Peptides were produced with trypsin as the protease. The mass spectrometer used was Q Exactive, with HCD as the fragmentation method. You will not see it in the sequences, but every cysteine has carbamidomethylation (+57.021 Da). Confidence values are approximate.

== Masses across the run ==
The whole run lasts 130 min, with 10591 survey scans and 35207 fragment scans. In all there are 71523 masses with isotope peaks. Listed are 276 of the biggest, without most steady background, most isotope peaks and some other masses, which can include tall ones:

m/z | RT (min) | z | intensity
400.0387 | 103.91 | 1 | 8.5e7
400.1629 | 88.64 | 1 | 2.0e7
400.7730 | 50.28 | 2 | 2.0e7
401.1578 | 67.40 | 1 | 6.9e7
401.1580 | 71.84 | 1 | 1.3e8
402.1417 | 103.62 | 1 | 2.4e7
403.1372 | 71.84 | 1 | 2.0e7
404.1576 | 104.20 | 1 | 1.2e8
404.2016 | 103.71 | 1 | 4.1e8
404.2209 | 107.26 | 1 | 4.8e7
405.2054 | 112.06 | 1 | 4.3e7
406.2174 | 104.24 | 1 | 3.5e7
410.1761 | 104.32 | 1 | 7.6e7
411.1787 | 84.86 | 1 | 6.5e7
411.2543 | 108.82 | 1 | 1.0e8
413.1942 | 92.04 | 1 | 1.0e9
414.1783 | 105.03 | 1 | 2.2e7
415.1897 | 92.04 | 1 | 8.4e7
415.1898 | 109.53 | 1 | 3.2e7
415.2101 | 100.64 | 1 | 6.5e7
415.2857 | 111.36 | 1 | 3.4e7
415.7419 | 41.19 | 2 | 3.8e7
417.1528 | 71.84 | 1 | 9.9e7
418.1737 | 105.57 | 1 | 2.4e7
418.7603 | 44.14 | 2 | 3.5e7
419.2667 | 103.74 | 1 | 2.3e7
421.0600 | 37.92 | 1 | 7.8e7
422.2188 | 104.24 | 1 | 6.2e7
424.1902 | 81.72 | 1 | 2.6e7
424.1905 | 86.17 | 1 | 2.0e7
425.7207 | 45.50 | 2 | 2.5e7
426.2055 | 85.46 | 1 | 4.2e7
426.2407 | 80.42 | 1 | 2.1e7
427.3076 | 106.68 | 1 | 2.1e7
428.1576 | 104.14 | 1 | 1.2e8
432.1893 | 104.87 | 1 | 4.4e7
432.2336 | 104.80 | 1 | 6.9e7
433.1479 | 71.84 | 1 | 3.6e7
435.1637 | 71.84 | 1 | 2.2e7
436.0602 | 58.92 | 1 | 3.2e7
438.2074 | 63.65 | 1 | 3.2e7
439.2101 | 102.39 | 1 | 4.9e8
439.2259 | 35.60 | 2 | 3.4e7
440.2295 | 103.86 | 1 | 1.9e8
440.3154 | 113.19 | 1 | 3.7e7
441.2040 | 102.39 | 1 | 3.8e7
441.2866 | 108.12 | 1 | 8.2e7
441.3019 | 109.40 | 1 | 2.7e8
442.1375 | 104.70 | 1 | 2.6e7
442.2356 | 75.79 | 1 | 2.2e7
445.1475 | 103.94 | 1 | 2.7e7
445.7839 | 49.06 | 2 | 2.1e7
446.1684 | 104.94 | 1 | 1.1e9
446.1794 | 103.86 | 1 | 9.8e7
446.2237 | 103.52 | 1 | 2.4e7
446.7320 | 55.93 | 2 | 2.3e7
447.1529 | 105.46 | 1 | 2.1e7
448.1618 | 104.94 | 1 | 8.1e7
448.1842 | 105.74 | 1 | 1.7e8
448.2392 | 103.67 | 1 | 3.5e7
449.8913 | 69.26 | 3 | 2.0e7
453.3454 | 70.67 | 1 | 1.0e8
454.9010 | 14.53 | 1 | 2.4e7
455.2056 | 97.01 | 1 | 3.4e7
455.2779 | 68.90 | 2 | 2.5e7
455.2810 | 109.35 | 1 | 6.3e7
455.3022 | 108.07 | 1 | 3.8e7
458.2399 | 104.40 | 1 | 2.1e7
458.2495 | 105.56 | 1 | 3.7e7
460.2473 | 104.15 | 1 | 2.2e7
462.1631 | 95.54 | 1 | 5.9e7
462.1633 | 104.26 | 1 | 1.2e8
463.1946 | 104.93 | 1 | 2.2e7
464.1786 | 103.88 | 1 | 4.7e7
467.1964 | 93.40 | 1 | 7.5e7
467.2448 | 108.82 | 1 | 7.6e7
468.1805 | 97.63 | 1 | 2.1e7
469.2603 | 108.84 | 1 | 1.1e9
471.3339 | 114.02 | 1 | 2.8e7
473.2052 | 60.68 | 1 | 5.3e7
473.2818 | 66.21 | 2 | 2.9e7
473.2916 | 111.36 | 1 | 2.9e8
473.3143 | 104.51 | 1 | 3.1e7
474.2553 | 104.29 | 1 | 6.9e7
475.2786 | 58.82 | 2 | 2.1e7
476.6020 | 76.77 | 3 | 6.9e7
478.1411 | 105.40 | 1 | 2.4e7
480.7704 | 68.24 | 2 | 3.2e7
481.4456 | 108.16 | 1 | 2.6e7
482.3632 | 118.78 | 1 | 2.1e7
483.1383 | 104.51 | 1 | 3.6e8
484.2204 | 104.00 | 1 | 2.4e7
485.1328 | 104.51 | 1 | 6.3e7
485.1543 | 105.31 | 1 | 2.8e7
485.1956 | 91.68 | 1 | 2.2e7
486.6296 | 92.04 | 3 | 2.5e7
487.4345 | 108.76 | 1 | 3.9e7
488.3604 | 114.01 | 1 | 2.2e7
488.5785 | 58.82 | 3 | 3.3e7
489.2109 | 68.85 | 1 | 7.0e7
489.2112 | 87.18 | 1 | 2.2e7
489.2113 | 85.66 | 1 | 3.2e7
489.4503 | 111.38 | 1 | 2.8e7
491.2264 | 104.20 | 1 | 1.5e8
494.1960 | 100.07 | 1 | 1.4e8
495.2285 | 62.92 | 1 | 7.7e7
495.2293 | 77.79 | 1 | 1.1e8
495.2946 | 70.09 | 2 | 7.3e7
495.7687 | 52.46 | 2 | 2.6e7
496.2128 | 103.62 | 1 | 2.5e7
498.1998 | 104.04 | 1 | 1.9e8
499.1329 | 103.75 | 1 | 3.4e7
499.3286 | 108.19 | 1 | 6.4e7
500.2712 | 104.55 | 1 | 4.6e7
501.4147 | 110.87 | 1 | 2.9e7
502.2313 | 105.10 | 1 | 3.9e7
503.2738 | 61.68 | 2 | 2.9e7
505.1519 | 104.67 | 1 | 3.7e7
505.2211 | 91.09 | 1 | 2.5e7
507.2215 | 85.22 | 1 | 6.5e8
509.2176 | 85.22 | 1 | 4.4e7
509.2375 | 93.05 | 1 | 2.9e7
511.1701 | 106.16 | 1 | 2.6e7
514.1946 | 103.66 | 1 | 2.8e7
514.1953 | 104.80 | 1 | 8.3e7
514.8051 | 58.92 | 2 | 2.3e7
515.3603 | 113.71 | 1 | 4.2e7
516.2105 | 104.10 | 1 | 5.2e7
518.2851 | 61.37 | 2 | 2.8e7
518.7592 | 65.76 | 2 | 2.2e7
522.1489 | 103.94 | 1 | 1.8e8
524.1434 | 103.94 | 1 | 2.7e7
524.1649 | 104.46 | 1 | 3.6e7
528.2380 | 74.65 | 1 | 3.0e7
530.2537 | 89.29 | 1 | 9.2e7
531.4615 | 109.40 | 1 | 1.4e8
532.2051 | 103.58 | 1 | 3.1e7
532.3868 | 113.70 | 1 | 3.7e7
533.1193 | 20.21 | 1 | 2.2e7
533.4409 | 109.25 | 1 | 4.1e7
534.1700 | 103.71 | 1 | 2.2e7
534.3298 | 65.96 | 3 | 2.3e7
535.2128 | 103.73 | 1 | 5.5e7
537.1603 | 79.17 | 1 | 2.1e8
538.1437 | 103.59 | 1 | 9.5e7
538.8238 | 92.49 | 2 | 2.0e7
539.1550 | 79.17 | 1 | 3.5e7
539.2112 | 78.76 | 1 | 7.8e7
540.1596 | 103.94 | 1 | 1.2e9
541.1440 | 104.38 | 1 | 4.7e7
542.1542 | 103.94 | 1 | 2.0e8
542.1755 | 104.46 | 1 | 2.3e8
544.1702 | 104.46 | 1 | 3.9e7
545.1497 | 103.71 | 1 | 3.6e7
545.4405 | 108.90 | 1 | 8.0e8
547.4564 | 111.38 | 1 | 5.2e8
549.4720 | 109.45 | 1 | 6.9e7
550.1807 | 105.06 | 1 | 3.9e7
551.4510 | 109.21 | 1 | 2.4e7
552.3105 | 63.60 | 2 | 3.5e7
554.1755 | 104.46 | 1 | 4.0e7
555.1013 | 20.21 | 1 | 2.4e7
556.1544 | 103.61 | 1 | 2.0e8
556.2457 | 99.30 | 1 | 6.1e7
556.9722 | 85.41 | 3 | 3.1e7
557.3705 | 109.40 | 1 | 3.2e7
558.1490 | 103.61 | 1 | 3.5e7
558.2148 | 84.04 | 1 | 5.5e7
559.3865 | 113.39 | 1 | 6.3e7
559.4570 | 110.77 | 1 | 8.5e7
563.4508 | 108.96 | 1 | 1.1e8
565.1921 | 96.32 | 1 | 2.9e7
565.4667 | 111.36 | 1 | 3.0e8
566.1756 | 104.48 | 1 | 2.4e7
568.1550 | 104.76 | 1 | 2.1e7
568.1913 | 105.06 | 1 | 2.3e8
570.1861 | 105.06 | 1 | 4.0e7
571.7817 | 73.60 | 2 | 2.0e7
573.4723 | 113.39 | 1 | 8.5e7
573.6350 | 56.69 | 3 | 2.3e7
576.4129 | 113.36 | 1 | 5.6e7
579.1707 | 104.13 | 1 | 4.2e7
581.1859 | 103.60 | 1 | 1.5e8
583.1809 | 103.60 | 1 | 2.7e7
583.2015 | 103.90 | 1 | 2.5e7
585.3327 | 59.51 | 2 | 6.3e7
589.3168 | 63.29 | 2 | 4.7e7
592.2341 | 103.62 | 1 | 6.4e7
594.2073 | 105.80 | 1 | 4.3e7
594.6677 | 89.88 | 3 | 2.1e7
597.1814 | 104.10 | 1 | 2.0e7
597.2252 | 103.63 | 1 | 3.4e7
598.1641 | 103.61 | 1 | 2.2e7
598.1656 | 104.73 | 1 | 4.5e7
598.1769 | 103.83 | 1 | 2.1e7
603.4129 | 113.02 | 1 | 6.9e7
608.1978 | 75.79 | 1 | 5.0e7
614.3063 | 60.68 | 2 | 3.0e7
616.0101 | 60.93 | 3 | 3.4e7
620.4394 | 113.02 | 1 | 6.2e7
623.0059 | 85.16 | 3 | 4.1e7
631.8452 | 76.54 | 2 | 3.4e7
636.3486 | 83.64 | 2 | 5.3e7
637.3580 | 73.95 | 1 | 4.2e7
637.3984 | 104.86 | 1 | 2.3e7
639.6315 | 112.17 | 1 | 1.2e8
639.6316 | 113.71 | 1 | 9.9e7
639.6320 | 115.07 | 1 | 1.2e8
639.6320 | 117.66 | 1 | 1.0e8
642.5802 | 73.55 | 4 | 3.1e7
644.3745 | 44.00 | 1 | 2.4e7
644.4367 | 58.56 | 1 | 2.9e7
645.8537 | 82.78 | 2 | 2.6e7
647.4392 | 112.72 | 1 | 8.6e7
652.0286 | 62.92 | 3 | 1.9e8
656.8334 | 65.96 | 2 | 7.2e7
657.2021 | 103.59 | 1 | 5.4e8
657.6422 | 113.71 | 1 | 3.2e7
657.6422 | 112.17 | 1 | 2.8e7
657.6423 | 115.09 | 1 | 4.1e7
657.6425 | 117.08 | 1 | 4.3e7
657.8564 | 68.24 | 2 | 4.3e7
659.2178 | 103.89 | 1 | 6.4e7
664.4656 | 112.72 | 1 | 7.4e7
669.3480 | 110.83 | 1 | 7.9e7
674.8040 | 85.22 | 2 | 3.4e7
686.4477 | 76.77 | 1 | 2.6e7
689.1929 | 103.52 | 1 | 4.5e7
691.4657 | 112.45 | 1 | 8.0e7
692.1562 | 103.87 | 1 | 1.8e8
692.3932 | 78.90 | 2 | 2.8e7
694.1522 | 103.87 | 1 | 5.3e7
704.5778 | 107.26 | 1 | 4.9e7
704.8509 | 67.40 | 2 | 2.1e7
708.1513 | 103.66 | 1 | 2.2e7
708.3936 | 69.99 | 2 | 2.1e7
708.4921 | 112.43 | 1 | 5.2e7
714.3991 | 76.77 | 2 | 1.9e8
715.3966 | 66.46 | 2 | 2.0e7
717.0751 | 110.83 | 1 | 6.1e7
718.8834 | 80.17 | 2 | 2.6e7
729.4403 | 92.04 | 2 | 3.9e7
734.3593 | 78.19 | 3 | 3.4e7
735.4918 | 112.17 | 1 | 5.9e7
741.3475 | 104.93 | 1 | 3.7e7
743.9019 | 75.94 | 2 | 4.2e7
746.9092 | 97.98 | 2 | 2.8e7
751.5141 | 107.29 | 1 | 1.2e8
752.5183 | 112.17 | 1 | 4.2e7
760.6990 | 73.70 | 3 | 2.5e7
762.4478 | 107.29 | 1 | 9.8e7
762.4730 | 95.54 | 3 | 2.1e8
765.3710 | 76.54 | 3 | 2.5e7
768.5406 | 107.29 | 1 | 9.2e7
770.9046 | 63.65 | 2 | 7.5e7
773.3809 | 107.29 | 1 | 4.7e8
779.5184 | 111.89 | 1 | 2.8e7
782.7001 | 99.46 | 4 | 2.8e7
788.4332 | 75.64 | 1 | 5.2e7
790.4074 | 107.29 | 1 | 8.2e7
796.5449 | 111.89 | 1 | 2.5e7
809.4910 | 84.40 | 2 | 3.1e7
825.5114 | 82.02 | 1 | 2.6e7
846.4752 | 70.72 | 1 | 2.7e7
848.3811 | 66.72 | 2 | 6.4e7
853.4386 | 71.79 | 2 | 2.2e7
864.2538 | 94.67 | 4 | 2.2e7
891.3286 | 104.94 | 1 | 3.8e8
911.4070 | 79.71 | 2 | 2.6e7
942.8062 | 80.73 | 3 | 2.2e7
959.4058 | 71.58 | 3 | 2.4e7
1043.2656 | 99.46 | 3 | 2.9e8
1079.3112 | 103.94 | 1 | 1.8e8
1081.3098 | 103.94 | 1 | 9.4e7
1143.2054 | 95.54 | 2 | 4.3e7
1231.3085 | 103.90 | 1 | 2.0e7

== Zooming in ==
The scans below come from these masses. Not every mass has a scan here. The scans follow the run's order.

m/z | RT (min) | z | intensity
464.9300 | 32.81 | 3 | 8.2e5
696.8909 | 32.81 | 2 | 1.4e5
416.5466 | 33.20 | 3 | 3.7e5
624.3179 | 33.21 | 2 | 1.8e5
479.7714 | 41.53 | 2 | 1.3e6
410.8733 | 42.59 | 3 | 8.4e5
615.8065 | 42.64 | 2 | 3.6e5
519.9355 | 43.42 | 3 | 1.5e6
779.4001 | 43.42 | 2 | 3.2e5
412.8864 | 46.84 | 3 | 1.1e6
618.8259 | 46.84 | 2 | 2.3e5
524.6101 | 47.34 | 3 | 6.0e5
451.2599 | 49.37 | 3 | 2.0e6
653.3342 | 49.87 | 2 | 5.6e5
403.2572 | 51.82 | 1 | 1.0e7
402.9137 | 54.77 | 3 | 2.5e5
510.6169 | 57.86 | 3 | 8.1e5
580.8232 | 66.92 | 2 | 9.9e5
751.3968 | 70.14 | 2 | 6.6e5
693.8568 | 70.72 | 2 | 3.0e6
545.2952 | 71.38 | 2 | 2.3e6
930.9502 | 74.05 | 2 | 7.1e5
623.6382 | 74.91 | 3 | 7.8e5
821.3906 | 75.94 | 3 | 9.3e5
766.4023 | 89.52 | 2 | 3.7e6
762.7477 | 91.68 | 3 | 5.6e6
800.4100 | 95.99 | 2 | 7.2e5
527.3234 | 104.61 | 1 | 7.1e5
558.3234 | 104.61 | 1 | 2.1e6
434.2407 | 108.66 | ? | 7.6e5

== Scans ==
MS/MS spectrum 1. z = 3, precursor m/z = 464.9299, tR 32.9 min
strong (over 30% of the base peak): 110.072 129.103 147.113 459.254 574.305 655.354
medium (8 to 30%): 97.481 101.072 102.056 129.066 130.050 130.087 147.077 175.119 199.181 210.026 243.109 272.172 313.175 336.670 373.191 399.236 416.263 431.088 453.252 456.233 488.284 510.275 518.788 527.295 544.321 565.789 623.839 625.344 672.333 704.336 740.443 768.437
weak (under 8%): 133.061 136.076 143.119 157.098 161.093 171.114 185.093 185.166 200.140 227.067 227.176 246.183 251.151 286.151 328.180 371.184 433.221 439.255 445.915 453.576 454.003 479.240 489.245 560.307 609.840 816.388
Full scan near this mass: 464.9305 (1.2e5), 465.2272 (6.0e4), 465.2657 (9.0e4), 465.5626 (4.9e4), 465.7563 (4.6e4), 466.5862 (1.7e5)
Proposed peptides: {"RELQQLHNQVK": "99%"}
Explained peaks: 147.113 is y1 | 246.183 is y2 | 488.284 is y4 | 625.344 is y5 | 313.175 is y5(2+) | 286.151 is b2 | 399.236 is b3 | 527.295 is b4 | 655.354 is b5 | 328.180 is b5(2+) | 768.437 is b6 | 453.252 is b7(2+) | 510.275 is b8(2+) | 574.305 is b9(2+) | 623.839 is b10(2+) | 129.103 is y1-H2O | 130.087 is y1-NH3 | 609.840 is y10-H2O(2+) | 565.789 is b9-NH3(2+) | 740.443 is a6 | 459.254 is prec-NH3(3+) | 243.109 is int NQ | 251.151 is int LH | 479.240 is int HNQV | 101.072 is imm. Q | 102.056 is imm. E | 110.072 is imm. H

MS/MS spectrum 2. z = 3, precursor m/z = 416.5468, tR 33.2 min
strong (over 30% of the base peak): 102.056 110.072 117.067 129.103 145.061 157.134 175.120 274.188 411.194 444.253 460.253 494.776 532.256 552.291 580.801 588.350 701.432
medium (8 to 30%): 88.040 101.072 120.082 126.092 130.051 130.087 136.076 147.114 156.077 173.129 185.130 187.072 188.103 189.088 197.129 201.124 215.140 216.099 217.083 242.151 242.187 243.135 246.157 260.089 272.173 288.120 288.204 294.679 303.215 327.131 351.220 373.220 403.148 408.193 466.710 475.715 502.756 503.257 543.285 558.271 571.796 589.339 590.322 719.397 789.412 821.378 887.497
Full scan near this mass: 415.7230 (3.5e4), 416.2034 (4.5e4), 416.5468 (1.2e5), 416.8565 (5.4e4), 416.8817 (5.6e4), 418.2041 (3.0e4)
Proposed peptides: {"SGDTGEIKGEVR": "99%"}
Explained peaks: 175.120 is y1 | 274.188 is y2 | 460.253 is y4 | 588.350 is y5 | 294.679 is y5(2+) | 701.432 is y6 | 351.220 is y6(2+) | 887.497 is y8 | 444.253 is y8(2+) | 494.776 is y9(2+) | 552.291 is y10(2+) | 580.801 is y11(2+) | 145.061 is b2 | 260.089 is b3 | 543.285 is y10-H2O(2+) | 571.796 is y11-H2O(2+) | 117.067 is a2 | 187.072 is int GE | 189.088 is int DT-CO | 215.140 is int EI-CO | 217.083 is int DT | 242.187 is int IK | 243.135 is int EI | 288.120 is int TGE | 403.148 is int DTGE | 88.040 is imm. D | 102.056 is imm. E

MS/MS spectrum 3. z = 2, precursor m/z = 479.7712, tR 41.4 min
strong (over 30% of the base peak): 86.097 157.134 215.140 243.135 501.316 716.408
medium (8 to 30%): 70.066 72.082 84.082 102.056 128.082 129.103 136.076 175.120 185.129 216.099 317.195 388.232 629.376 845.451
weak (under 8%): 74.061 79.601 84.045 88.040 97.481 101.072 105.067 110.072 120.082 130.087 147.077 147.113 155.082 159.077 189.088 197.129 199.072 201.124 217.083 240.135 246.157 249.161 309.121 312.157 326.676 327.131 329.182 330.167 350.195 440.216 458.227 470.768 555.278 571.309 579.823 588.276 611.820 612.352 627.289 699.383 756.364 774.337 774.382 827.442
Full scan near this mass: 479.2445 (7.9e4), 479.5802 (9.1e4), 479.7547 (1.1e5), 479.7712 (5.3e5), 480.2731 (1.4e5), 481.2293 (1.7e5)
Proposed peptides: {"LESQLAAAR": "99%"}
Explained peaks: 175.120 is y1 | 246.157 is y2 | 317.195 is y3 | 388.232 is y4 | 501.316 is y5 | 629.376 is y6 | 716.408 is y7 | 845.451 is y8 | 243.135 is b2 | 330.167 is b3 | 458.227 is b4 | 571.309 is b5 | 612.352 is y6-NH3 | 699.383 is y7-NH3 | 350.195 is y7-NH3(2+) | 827.442 is y8-H2O | 312.157 is b3-H2O | 440.216 is b4-H2O | 215.140 is a2 | 470.768 is prec-H2O(2+) | 157.134 is int LA-CO | 185.129 is int LA | 189.088 is int ES-CO | 199.072 is int ES-H2O | 216.099 is int SQ | 217.083 is int ES | 329.182 is int SQL | 84.045 is imm. E-H2O | 86.097 is imm. L/I | 101.072 is imm. Q | 102.056 is imm. E

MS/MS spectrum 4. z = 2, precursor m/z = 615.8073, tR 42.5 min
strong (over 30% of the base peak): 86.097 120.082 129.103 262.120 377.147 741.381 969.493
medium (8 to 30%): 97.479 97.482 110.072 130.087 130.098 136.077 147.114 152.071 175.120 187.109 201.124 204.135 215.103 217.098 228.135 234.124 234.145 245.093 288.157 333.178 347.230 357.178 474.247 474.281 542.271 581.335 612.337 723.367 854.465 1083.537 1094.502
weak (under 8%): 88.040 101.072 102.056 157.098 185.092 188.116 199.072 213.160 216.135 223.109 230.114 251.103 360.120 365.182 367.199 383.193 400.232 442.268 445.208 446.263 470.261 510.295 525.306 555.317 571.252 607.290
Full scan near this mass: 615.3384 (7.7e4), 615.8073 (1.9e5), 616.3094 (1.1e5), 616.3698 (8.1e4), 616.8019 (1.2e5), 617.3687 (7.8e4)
Proposed peptides: {"FNDLESSYKK": "99%"}
Explained peaks: 147.114 is y1 | 525.306 is y4 | 612.337 is y5 | 741.381 is y6 | 854.465 is y7 | 969.493 is y8 | 1083.537 is y9 | 542.271 is y9(2+) | 262.120 is b2 | 377.147 is b3 | 129.103 is y1-H2O | 130.087 is y1-NH3 | 723.367 is y6-H2O | 245.093 is b2-NH3 | 360.120 is b3-NH3 | 234.124 is a2 | 607.290 is prec-NH3(2+) | 223.109 is int SY-CO | 251.103 is int SY | 86.097 is imm. L/I | 88.040 is imm. D | 102.056 is imm. E | 120.082 is imm. F | 136.077 is imm. Y

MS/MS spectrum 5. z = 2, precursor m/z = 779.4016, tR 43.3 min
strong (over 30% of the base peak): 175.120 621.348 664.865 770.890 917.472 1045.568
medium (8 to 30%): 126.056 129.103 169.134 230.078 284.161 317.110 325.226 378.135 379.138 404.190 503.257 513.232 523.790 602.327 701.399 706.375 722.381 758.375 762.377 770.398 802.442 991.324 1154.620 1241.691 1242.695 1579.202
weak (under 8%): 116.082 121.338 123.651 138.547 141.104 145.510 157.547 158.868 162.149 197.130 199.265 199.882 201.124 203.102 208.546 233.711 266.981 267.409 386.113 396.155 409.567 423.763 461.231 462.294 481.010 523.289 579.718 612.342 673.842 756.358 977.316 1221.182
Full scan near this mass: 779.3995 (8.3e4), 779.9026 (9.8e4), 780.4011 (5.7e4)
Proposed peptides: {"NDSPVKDTVVVNDR": "99%"}
Explained peaks: 175.120 is y1 | 404.190 is y3 | 503.257 is y4 | 602.327 is y5 | 701.399 is y6 | 802.442 is y7 | 917.472 is y8 | 1045.568 is y9 | 523.289 is y9(2+) | 1241.691 is y11 | 621.348 is y11(2+) | 664.865 is y12(2+) | 722.381 is y13(2+) | 230.078 is b2 | 317.110 is b3 | 513.232 is b5 | 756.358 is b7 | 1154.620 is b11 | 612.342 is y11-H2O(2+) | 396.155 is b4-H2O | 770.398 is prec-H2O(2+) | 770.890 is prec-NH3(2+) | 169.134 is int PV-CO | 197.130 is int PV | 201.124 is int TV | 284.161 is int SPV | 325.226 is int PVK | 1242.695 is y11 13C

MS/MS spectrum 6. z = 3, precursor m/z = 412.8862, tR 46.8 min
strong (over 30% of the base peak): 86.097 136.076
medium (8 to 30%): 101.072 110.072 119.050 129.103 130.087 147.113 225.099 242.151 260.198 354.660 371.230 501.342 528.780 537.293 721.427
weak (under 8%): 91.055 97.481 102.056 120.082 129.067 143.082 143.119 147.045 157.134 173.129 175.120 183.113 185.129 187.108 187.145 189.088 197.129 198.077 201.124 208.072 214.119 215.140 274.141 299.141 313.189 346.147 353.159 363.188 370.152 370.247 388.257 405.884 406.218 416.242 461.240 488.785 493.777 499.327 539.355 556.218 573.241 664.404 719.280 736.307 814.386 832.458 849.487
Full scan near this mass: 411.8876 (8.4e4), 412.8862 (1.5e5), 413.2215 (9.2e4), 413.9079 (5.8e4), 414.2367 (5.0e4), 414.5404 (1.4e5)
Proposed peptides: {"YSHQGYIQIK": "99%"}
Explained peaks: 147.113 is y1 | 260.198 is y2 | 388.257 is y3 | 501.342 is y4 | 664.404 is y5 | 721.427 is y6 | 849.487 is y7 | 493.777 is y8(2+) | 537.293 is y9(2+) | 573.241 is b5 | 736.307 is b6 | 129.103 is y1-H2O | 130.087 is y1-NH3 | 370.247 is y3-H2O | 371.230 is y3-NH3 | 832.458 is y7-NH3 | 528.780 is y9-NH3(2+) | 370.152 is b3-H2O | 556.218 is b5-NH3 | 719.280 is b6-NH3 | 225.099 is int SH | 242.151 is int IQ | 353.159 is int SHQ | 86.097 is imm. L/I | 101.072 is imm. Q | 110.072 is imm. H | 136.076 is imm. Y

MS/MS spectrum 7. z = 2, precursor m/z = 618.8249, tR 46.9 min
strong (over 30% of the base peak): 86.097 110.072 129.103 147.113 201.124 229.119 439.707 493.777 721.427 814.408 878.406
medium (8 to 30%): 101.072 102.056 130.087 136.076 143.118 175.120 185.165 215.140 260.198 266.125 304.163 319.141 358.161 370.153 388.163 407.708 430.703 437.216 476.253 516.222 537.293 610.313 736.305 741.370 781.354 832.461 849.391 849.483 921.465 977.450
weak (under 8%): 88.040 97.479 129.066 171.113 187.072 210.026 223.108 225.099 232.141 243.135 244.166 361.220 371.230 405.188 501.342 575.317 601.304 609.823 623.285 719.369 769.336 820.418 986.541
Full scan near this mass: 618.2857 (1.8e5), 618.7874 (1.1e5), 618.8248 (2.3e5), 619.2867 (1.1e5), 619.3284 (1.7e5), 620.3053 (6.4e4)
Same neutral mass as scan 6, in a different charge state and at about the same time. Recurring here: scan 6's b6, y1, y2, y4, y6, y7, y8(2+) and y9(2+).
Proposed peptides: {"YSHQGYIQIK": "99%"}
Explained peaks: 147.113 is y1 | 260.198 is y2 | 501.342 is y4 | 721.427 is y6 | 361.220 is y6(2+) | 849.483 is y7 | 986.541 is y8 | 493.777 is y8(2+) | 537.293 is y9(2+) | 388.163 is b3 | 516.222 is b4 | 736.305 is b6 | 849.391 is b7 | 977.450 is b8 | 129.103 is y1-H2O | 130.087 is y1-NH3 | 371.230 is y3-NH3 | 832.461 is y7-NH3 | 370.153 is b3-H2O | 223.108 is a2 | 609.823 is prec-H2O(2+) | 610.313 is prec-NH3(2+) | 225.099 is int SH | 266.125 is int HQ | 86.097 is imm. L/I | 101.072 is imm. Q | 110.072 is imm. H | 136.076 is imm. Y

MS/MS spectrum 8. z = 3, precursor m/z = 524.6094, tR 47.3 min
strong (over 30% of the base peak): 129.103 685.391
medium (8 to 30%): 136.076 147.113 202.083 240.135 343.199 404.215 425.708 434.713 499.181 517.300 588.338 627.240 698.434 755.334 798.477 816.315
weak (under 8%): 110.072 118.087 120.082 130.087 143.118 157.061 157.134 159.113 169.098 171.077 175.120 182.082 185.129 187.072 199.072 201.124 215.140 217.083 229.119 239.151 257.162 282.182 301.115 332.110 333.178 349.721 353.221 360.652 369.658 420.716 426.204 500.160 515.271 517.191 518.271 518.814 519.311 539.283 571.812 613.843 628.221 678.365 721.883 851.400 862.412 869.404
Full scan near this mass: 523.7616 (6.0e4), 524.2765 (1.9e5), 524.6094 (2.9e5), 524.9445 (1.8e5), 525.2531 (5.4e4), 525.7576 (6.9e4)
Proposed peptides: {"QSEGDQKIPALAGEK with an M+1 precursor": "99%"}
Explained peaks: 147.113 is y1 | 333.178 is y3 | 404.215 is y4 | 517.300 is y5 | 588.338 is y6 | 685.391 is y7 | 343.199 is y7(2+) | 798.477 is y8 | 613.843 is y12(2+) | 678.365 is y13(2+) | 721.883 is y14(2+) | 517.191 is b5 | 129.103 is y1-H2O | 130.087 is y1-NH3 | 518.814 is y10-H2O(2+) | 199.072 is b2-NH3 | 499.181 is b5-H2O | 500.160 is b5-NH3 | 627.240 is b6-H2O | 628.221 is b6-NH3 | 755.334 is b7-H2O | 869.404 is b8-NH3 | 434.713 is b8-H2O(2+) | 518.271 is prec-H2O(3+) | 157.134 is int AL-CO | 169.098 is int PA | 185.129 is int AL | 187.072 is int EG | 217.083 is int SE | 257.162 is int QK | 282.182 is int IPA | 301.115 is int GDQ | 353.221 is int PALA | 539.283 is int PALAGE | 519.311 is y10-H2O(2+) 13C

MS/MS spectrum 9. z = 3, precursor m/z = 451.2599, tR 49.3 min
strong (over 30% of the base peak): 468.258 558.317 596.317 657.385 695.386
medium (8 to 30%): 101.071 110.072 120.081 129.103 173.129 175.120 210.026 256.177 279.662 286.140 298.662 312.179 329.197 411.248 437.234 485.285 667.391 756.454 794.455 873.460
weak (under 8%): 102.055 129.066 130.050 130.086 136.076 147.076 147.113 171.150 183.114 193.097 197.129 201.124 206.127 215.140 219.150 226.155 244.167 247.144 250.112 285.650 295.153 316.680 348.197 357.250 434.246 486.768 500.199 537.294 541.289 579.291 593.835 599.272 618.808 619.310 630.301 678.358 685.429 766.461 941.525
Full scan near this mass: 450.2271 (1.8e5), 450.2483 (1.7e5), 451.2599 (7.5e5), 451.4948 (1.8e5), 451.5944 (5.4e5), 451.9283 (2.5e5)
Proposed peptides: {"RVPDQVVFVHR": "99%"}
Explained peaks: 175.120 is y1 | 312.179 is y2 | 411.248 is y3 | 206.127 is y3(2+) | 558.317 is y4 | 279.662 is y4(2+) | 657.385 is y5 | 329.197 is y5(2+) | 756.454 is y6 | 256.177 is b2 | 468.258 is b4 | 596.317 is b5 | 298.662 is b5(2+) | 695.386 is b6 | 348.197 is b6(2+) | 794.455 is b7 | 941.525 is b8 | 295.153 is y2-NH3 | 541.289 is y4-NH3 | 434.246 is y7-NH3(2+) | 579.291 is b5-NH3 | 678.358 is b6-NH3 | 667.391 is a6 | 766.461 is a7 | 197.129 is int VP | 219.150 is int VF-CO | 247.144 is int VF | 101.071 is imm. Q | 110.072 is imm. H | 120.081 is imm. F

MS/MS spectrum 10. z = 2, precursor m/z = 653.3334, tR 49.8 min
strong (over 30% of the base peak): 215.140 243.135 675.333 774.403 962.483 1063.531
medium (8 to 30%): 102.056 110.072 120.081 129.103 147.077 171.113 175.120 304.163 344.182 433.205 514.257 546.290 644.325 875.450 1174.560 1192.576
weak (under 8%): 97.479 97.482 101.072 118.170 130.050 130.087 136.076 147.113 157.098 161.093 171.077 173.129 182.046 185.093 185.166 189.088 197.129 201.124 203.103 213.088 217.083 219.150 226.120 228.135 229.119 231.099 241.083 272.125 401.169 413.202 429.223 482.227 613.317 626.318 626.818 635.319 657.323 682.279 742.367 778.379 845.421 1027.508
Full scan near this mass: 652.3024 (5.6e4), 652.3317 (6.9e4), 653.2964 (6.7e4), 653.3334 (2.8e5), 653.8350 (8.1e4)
Proposed peptides: {"IETSTVEIEER": "99%"}
Explained peaks: 175.120 is y1 | 304.163 is y2 | 433.205 is y3 | 546.290 is y4 | 675.333 is y5 | 774.403 is y6 | 875.450 is y7 | 962.483 is y8 | 1063.531 is y9 | 1192.576 is y10 | 243.135 is b2 | 344.182 is b3 | 657.323 is y5-H2O | 429.223 is y7-H2O(2+) | 1174.560 is y10-H2O | 413.202 is b4-H2O | 514.257 is b5-H2O | 613.317 is b6-H2O | 742.367 is b7-H2O | 215.140 is a2 | 644.325 is prec-H2O(2+) | 161.093 is int TS-CO | 171.077 is int TS-H2O | 173.129 is int TV-CO | 189.088 is int TS | 201.124 is int TV | 203.103 is int ET-CO | 213.088 is int ET-H2O | 229.119 is int VE | 231.099 is int ET | 102.056 is imm. E

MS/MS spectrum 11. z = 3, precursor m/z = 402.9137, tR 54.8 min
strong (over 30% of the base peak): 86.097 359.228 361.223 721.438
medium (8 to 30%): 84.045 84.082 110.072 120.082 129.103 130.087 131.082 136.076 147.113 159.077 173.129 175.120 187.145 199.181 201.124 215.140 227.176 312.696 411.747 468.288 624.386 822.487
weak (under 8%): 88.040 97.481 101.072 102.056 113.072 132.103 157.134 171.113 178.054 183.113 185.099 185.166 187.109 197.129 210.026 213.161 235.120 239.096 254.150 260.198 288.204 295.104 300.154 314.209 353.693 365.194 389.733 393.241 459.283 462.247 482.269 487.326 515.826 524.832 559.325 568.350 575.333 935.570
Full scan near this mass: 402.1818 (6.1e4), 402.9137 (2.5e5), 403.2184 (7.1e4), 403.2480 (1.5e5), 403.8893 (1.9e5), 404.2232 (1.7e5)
Proposed peptides: {"ASLLTPHQVLK": "99%"}
Explained peaks: 147.113 is y1 | 260.198 is y2 | 487.326 is y4 | 624.386 is y5 | 312.696 is y5(2+) | 721.438 is y6 | 361.223 is y6(2+) | 822.487 is y7 | 411.747 is y7(2+) | 935.570 is y8 | 468.288 is y8(2+) | 524.832 is y9(2+) | 568.350 is y10(2+) | 159.077 is b2 | 129.103 is y1-H2O | 130.087 is y1-NH3 | 459.283 is y8-H2O(2+) | 515.826 is y9-H2O(2+) | 254.150 is b3-H2O | 131.082 is a2 | 173.129 is int SL-CO | 183.113 is int SL-H2O | 185.166 is int VL-CO | 187.145 is int LT-CO | 197.129 is int LT-H2O | 199.181 is int LL-CO | 201.124 is int SL | 213.161 is int VL | 215.140 is int LT | 227.176 is int LL | 235.120 is int PH | 314.209 is int SLL | 365.194 is int HQV | 462.247 is int PHQV | 575.333 is int PHQVL | 84.045 is imm. Q-NH3 | 84.082 is imm. K-NH3 | 86.097 is imm. L/I | 101.072 is imm. Q | 110.072 is imm. H

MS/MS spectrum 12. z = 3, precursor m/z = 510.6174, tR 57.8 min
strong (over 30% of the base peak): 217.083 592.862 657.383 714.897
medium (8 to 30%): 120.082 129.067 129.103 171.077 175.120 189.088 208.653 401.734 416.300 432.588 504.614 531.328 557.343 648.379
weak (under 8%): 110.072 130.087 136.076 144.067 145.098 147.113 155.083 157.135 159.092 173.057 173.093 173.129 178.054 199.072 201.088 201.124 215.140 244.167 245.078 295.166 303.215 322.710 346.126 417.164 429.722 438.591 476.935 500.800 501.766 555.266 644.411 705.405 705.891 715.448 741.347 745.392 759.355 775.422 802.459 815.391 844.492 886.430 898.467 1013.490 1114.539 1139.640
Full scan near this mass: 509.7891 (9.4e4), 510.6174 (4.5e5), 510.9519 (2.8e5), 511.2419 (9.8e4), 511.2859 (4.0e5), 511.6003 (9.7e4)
Proposed peptides: {"TDEALREALDLKR": "99%"}
Explained peaks: 175.120 is y1 | 303.215 is y2 | 416.300 is y3 | 208.653 is y3(2+) | 531.328 is y4 | 644.411 is y5 | 322.710 is y5(2+) | 715.448 is y6 | 844.492 is y7 | 500.800 is y8(2+) | 557.343 is y9(2+) | 592.862 is y10(2+) | 657.383 is y11(2+) | 438.591 is y11(3+) | 714.897 is y12(2+) | 476.935 is y12(3+) | 217.083 is b2 | 346.126 is b3 | 417.164 is b4 | 815.391 is b7 | 886.430 is b8 | 1114.539 is b10 | 648.379 is y11-H2O(2+) | 705.891 is y12-H2O(2+) | 199.072 is b2-H2O | 189.088 is a2 | 504.614 is prec-H2O(3+) | 173.093 is int EA-CO | 201.088 is int EA | 245.078 is int DE

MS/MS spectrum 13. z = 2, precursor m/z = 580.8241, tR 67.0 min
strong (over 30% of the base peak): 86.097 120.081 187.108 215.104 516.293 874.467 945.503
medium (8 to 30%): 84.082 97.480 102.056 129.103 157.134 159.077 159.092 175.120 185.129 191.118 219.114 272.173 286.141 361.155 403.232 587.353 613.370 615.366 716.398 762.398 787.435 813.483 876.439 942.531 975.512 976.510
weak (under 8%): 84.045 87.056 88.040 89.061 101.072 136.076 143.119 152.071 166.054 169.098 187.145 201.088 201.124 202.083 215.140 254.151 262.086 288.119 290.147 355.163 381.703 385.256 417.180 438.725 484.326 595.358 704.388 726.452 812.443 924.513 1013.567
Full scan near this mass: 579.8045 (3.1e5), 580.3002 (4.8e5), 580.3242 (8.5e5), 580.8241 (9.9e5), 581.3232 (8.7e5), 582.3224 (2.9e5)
Proposed peptides: {"FAESLEVIPR": "99%"}
Explained peaks: 175.120 is y1 | 272.173 is y2 | 385.256 is y3 | 484.326 is y4 | 613.370 is y5 | 726.452 is y6 | 813.483 is y7 | 942.531 is y8 | 1013.567 is y9 | 219.114 is b2 | 595.358 is y5-H2O | 924.513 is y8-H2O | 417.180 is b4-H2O | 191.118 is a2 | 288.119 is int AES | 84.045 is imm. E-H2O | 86.097 is imm. L/I | 102.056 is imm. E | 120.081 is imm. F

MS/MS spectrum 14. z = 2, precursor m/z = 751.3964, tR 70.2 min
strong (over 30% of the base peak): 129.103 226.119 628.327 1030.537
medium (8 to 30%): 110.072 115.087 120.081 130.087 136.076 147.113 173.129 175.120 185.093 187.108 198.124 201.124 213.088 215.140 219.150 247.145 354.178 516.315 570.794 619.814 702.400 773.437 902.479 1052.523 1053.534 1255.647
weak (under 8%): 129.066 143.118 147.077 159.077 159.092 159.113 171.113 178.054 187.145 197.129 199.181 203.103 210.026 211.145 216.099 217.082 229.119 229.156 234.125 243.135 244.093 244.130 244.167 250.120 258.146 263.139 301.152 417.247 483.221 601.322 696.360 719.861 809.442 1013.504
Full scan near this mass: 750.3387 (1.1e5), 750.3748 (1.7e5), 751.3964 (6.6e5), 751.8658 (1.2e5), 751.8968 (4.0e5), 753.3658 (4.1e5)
Proposed peptides: {"FVPQQEAWVIER": "99%"}
Explained peaks: 175.120 is y1 | 417.247 is y3 | 516.315 is y4 | 702.400 is y5 | 773.437 is y6 | 902.479 is y7 | 1030.537 is y8 | 1255.647 is y10 | 628.327 is y10(2+) | 247.145 is b2 | 1013.504 is y8-NH3 | 570.794 is y9-H2O(2+) | 619.814 is y10-NH3(2+) | 219.150 is a2 | 197.129 is int VP | 198.124 is int PQ-CO | 215.140 is int IE-CO | 226.119 is int PQ | 243.135 is int IE | 354.178 is int PQQ | 483.221 is int PQQE | 120.081 is imm. F | 159.092 is imm. W

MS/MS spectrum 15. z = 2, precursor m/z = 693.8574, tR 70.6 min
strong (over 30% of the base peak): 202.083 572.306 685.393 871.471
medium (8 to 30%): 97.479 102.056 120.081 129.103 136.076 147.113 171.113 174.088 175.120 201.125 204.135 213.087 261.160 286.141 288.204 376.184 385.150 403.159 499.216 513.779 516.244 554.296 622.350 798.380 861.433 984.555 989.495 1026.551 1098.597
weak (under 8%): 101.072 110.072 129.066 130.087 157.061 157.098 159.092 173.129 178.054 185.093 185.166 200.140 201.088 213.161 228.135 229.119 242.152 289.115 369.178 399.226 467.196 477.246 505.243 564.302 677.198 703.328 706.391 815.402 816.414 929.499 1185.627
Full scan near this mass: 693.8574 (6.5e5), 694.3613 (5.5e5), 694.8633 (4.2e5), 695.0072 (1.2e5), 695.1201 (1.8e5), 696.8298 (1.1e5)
Proposed peptides: {"NSSNLWLPVGDGK": "99%"}
Explained peaks: 147.113 is y1 | 204.135 is y2 | 376.184 is y4 | 572.306 is y6 | 685.393 is y7 | 871.471 is y8 | 984.555 is y9 | 1098.597 is y10 | 1185.627 is y11 | 202.083 is b2 | 289.115 is b3 | 403.159 is b4 | 516.244 is b5 | 815.402 is b7 | 129.103 is y1-H2O | 130.087 is y1-NH3 | 554.296 is y6-H2O | 385.150 is b4-H2O | 499.216 is b5-NH3 | 798.380 is b7-NH3 | 174.088 is a2 | 157.098 is int VG | 200.140 is int NL-CO | 228.135 is int NL | 369.178 is int PVGD | 159.092 is imm. W

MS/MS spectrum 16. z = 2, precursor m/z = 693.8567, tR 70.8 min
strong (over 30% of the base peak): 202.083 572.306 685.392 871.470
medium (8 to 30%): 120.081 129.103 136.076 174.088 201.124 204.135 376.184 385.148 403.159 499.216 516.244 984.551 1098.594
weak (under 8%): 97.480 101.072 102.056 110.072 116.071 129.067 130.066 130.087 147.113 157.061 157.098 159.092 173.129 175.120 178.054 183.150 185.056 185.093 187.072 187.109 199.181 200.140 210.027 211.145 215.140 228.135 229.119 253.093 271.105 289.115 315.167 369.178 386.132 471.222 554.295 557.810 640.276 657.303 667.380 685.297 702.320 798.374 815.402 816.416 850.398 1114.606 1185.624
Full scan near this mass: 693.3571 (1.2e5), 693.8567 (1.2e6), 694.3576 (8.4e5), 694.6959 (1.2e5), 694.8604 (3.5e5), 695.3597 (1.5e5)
Same precursor as scan 15 and at about the same time. The peaks in common include that scan's y2, y4, y6, y7, y8, y9, y10 and y11.
Proposed peptides: {"NSSNLWLPVGDGK": "99%"}
Explained peaks: 147.113 is y1 | 204.135 is y2 | 376.184 is y4 | 572.306 is y6 | 685.392 is y7 | 871.470 is y8 | 984.551 is y9 | 1098.594 is y10 | 1185.624 is y11 | 202.083 is b2 | 289.115 is b3 | 403.159 is b4 | 516.244 is b5 | 702.320 is b6 | 815.402 is b7 | 129.103 is y1-H2O | 130.087 is y1-NH3 | 187.109 is y2-NH3 | 554.295 is y6-H2O | 667.380 is y7-H2O | 185.056 is b2-NH3 | 271.105 is b3-H2O | 385.148 is b4-H2O | 386.132 is b4-NH3 | 499.216 is b5-NH3 | 685.297 is b6-NH3 | 798.374 is b7-NH3 | 174.088 is a2 | 157.098 is int VG | 183.150 is int LP-CO | 200.140 is int NL-CO | 211.145 is int LP | 228.135 is int NL | 315.167 is int SNL | 369.178 is int PVGD | 159.092 is imm. W

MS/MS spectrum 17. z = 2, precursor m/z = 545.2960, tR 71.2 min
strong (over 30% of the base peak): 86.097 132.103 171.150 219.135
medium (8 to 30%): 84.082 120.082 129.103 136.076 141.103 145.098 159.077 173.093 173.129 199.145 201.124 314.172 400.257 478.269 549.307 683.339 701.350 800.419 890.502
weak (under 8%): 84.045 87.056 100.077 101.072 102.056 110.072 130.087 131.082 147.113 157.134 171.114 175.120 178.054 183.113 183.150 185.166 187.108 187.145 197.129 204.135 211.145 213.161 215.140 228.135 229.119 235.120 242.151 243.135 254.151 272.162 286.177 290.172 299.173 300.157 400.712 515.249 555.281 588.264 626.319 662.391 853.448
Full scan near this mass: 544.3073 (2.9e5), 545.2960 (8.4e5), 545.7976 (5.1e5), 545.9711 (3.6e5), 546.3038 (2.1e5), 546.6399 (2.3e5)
Proposed peptides: {"TAITDAAGVASL": "99%"}
Explained peaks: 132.103 is y1 | 219.135 is y2 | 290.172 is y3 | 173.093 is b2 | 286.177 is b3 | 701.350 is b8 | 800.419 is b9 | 201.124 is y2-H2O | 272.162 is y3-H2O | 555.281 is b6-H2O | 626.319 is b7-H2O | 683.339 is b8-H2O | 853.448 is b10-H2O | 145.098 is a2 | 131.082 is int AS-CO | 159.077 is int AS | 171.114 is int VA | 187.145 is int IT-CO | 197.129 is int IT-H2O | 215.140 is int IT | 228.135 is int AGV | 299.173 is int AAGV | 86.097 is imm. L/I

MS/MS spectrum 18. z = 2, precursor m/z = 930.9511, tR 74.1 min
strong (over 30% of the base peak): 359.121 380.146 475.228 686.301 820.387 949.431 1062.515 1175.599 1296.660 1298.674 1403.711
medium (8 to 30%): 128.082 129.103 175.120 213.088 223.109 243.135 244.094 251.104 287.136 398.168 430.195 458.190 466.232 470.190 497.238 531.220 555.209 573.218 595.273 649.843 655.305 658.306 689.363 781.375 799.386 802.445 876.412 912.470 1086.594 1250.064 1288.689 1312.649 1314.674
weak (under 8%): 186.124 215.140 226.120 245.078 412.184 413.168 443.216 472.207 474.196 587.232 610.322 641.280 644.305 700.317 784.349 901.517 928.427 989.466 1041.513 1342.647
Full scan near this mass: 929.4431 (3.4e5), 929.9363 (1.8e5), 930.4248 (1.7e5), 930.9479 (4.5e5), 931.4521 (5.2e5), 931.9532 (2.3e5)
Proposed peptides: {"GGEDVDIIIEPQEDGKF": "99%"}
Explained peaks: 466.232 is y4 | 595.273 is y5 | 820.387 is y7 | 949.431 is y8 | 1062.515 is y9 | 1175.599 is y10 | 1288.689 is y11 | 1403.711 is y12 | 244.094 is b3 | 359.121 is b4 | 458.190 is b5 | 573.218 is b6 | 686.301 is b7 | 799.386 is b8 | 912.470 is b9 | 1041.513 is b10 | 555.209 is b6-H2O | 781.375 is b8-H2O | 430.195 is a5 | 658.306 is a7 | 186.124 is int GK | 215.140 is int IE-CO | 226.120 is int PQ | 243.135 is int IE | 245.078 is int ED | 443.216 is int DVDI | 470.190 is int PQED | 655.305 is int PQEDGK

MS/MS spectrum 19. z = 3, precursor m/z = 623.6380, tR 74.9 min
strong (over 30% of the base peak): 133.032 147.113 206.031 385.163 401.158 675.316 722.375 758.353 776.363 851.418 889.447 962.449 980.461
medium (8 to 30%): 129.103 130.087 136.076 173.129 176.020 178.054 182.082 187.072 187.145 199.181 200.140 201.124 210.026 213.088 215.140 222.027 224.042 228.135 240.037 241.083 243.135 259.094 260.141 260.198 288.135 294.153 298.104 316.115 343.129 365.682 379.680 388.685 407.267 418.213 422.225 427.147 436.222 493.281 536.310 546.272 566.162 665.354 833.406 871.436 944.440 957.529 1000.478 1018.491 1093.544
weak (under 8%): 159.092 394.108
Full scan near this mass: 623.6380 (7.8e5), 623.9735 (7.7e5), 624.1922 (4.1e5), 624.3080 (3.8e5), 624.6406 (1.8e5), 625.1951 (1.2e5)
Proposed peptides: {"KGTMQETIEEGEEFLK": "99%"}
Explained peaks: 147.113 is y1 | 260.198 is y2 | 407.267 is y3 | 536.310 is y4 | 665.354 is y5 | 722.375 is y6 | 851.418 is y7 | 980.461 is y8 | 1093.544 is y9 | 418.213 is b4 | 546.272 is b5 | 675.316 is b6 | 776.363 is b7 | 388.685 is b7(2+) | 889.447 is b8 | 1018.491 is b9 | 129.103 is y1-H2O | 130.087 is y1-NH3 | 833.406 is y7-H2O | 962.449 is y8-H2O | 758.353 is b7-H2O | 379.680 is b7-H2O(2+) | 871.436 is b8-H2O | 436.222 is b8-H2O(2+) | 1000.478 is b9-H2O | 187.072 is int EG | 187.145 is int TI-CO | 215.140 is int TI | 241.083 is int EE-H2O | 243.135 is int IE | 259.094 is int EE | 298.104 is int EEG-H2O | 316.115 is int EEG

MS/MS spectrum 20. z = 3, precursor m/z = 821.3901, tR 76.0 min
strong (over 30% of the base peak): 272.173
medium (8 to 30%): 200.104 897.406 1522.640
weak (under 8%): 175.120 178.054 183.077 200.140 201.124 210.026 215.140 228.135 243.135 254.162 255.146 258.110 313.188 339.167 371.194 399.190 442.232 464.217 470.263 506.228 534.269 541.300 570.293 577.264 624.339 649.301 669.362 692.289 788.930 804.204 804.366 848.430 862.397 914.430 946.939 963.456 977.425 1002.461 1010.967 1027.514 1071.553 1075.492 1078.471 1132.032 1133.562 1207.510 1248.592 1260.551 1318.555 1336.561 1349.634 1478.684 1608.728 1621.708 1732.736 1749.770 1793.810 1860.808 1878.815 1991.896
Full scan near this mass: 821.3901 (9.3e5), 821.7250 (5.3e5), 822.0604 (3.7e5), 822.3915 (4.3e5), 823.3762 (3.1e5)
Proposed peptides: {"AQLEQVWEETDGLDAKDFDPR": "99%"}
Explained peaks: 175.120 is y1 | 272.173 is y2 | 534.269 is y4 | 649.301 is y5 | 848.430 is y7 | 963.456 is y8 | 1133.562 is y10 | 1248.592 is y11 | 1349.634 is y12 | 1478.684 is y13 | 804.366 is y14(2+) | 1793.810 is y15 | 897.406 is y15(2+) | 946.939 is y16(2+) | 1010.967 is y17(2+) | 1075.492 is y18(2+) | 1132.032 is y19(2+) | 200.104 is b2 | 313.188 is b3 | 442.232 is b4 | 570.293 is b5 | 669.362 is b6 | 254.162 is y2-H2O | 255.146 is y2-NH3 | 1002.461 is y17-NH3(2+) | 183.077 is b2-NH3 | 200.140 is int AK | 215.140 is int LE-CO | 228.135 is int QV | 243.135 is int LE | 258.110 is int EQ | 371.194 is int QLE | 470.263 is int LEQV | 506.228 is int KDFD

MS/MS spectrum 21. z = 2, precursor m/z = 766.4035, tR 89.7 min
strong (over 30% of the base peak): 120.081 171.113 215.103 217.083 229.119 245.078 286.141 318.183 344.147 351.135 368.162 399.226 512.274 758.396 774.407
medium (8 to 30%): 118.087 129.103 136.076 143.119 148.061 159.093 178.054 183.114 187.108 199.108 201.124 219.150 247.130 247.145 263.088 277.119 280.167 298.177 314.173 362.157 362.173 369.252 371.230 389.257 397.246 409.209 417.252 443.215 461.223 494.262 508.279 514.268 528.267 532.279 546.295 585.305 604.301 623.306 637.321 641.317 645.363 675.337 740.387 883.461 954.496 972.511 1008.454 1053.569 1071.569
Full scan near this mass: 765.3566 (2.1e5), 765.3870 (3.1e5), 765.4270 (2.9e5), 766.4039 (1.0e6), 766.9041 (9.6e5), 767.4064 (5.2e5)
Proposed peptides: {"AVFVDLEPTVVDEV": "99%"}
Explained peaks: 118.087 is y1 | 247.130 is y2 | 362.157 is y3 | 461.223 is y4 | 758.396 is y7 | 171.113 is b2 | 318.183 is b3 | 417.252 is b4 | 532.279 is b5 | 645.363 is b6 | 774.407 is b7 | 972.511 is b9 | 1071.569 is b10 | 229.119 is y2-H2O | 344.147 is y3-H2O | 443.215 is y4-H2O | 740.387 is y7-H2O | 514.268 is b5-H2O | 954.496 is b9-H2O | 1053.569 is b10-H2O | 143.119 is a2 | 389.257 is a4 | 183.114 is int TV-H2O | 187.108 is int VD-CO | 199.108 is int PT | 201.124 is int TV | 215.103 is int VD | 217.083 is int DE-CO | 219.150 is int VF-CO | 245.078 is int DE | 247.145 is int VF | 280.167 is int PTV-H2O | 298.177 is int PTV | 314.173 is int VVD | 362.173 is int FVD | 397.246 is int PTVV | 512.274 is int PTVVD | 641.317 is int PTVVDE | 120.081 is imm. F

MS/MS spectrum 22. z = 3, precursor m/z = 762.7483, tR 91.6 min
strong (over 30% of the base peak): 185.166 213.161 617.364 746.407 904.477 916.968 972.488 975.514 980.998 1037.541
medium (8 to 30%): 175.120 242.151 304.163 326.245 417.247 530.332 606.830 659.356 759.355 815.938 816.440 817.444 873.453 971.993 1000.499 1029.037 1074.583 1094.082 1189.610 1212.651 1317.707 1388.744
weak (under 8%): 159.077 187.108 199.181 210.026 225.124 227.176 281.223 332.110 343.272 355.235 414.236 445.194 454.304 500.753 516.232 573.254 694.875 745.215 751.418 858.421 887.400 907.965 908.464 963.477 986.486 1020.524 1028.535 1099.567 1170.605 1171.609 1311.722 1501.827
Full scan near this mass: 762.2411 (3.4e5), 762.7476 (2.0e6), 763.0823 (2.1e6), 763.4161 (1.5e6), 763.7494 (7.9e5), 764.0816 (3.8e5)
Proposed peptides: {"VLIQSDELAKDVASAESLLER": "99%"}
Explained peaks: 175.120 is y1 | 304.163 is y2 | 417.247 is y3 | 530.332 is y4 | 617.364 is y5 | 746.407 is y6 | 817.444 is y7 | 904.477 is y8 | 975.514 is y9 | 1074.583 is y10 | 1189.610 is y11 | 1317.707 is y12 | 659.356 is y12(2+) | 1388.744 is y13 | 694.875 is y13(2+) | 1501.827 is y14 | 751.418 is y14(2+) | 815.938 is y15(2+) | 873.453 is y16(2+) | 916.968 is y17(2+) | 980.998 is y18(2+) | 1037.541 is y19(2+) | 1094.082 is y20(2+) | 213.161 is b2 | 326.245 is b3 | 454.304 is b4 | 1212.651 is b11 | 606.830 is b11(2+) | 1311.722 is b12 | 1171.609 is y11-H2O | 907.965 is y17-H2O(2+) | 908.464 is y17-NH3(2+) | 971.993 is y18-H2O(2+) | 972.488 is y18-NH3(2+) | 1028.535 is y19-H2O(2+) | 185.166 is a2 | 159.077 is int AS | 199.181 is int LI-CO | 227.176 is int LI | 242.151 is int IQ | 332.110 is int SDE | 355.235 is int LIQ | 414.236 is int AKDV | 445.194 is int SDEL | 816.440 is y15(2+) 13C | 1029.037 is y19-H2O(2+) 13C

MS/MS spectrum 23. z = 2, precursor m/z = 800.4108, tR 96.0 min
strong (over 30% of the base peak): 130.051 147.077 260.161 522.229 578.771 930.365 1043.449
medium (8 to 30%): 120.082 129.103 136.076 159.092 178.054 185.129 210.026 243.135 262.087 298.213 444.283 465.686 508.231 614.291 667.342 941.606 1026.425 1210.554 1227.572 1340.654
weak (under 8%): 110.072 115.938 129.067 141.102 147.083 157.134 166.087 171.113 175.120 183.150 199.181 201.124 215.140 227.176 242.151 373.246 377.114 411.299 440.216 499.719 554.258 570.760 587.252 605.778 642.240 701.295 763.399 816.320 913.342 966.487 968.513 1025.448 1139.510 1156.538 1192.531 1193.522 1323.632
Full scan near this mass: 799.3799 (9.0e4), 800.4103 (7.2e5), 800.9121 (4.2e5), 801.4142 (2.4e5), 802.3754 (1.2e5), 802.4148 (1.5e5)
Proposed peptides: {"NM(ox)DPLNDNIIALLQ": "99%"}
Explained peaks: 147.077 is y1 | 260.161 is y2 | 373.246 is y3 | 444.283 is y4 | 262.087 is b2 | 377.114 is b3 | 587.252 is b5 | 701.295 is b6 | 816.320 is b7 | 930.365 is b8 | 1043.449 is b9 | 1156.538 is b10 | 1227.572 is b11 | 1340.654 is b12 | 129.067 is y1-H2O | 130.051 is y1-NH3 | 242.151 is y2-H2O | 243.135 is y2-NH3 | 913.342 is b8-NH3 | 1025.448 is b9-H2O | 1026.425 is b9-NH3 | 1139.510 is b10-NH3 | 1210.554 is b11-NH3 | 1323.632 is b12-NH3 | 157.134 is int IA-CO | 185.129 is int IA | 199.181 is int II-CO | 227.176 is int II | 298.213 is int IIA | 411.299 is int IIAL | 440.216 is int DPLN | 554.258 is int PLNDN | 667.342 is int PLNDNI

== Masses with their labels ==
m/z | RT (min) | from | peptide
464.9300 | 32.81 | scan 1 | RELQQLHNQVK
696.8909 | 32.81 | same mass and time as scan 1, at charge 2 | RELQQLHNQVK
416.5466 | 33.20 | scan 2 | SGDTGEIKGEVR
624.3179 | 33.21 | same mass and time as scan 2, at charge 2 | SGDTGEIKGEVR
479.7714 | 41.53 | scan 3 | LESQLAAAR
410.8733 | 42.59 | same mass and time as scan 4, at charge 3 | FNDLESSYKK
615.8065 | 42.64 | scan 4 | FNDLESSYKK
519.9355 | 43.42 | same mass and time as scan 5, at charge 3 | NDSPVKDTVVVNDR
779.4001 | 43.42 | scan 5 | NDSPVKDTVVVNDR
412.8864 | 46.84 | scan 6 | YSHQGYIQIK
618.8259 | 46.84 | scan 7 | YSHQGYIQIK
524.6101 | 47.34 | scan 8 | QSEGDQKIPALAGEK with an M+1 precursor
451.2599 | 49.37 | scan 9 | RVPDQVVFVHR
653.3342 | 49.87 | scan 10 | IETSTVEIEER
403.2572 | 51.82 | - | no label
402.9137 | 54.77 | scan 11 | ASLLTPHQVLK
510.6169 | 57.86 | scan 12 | TDEALREALDLKR
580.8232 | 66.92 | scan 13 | FAESLEVIPR
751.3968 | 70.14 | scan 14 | FVPQQEAWVIER
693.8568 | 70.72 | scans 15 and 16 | NSSNLWLPVGDGK
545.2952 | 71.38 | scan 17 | TAITDAAGVASL
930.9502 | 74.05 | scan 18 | GGEDVDIIIEPQEDGKF
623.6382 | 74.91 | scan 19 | KGTMQETIEEGEEFLK
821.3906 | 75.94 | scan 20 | AQLEQVWEETDGLDAKDFDPR
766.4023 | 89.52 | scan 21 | AVFVDLEPTVVDEV
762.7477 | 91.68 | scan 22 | VLIQSDELAKDVASAESLLER
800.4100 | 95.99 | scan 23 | NM(ox)DPLNDNIIALLQ
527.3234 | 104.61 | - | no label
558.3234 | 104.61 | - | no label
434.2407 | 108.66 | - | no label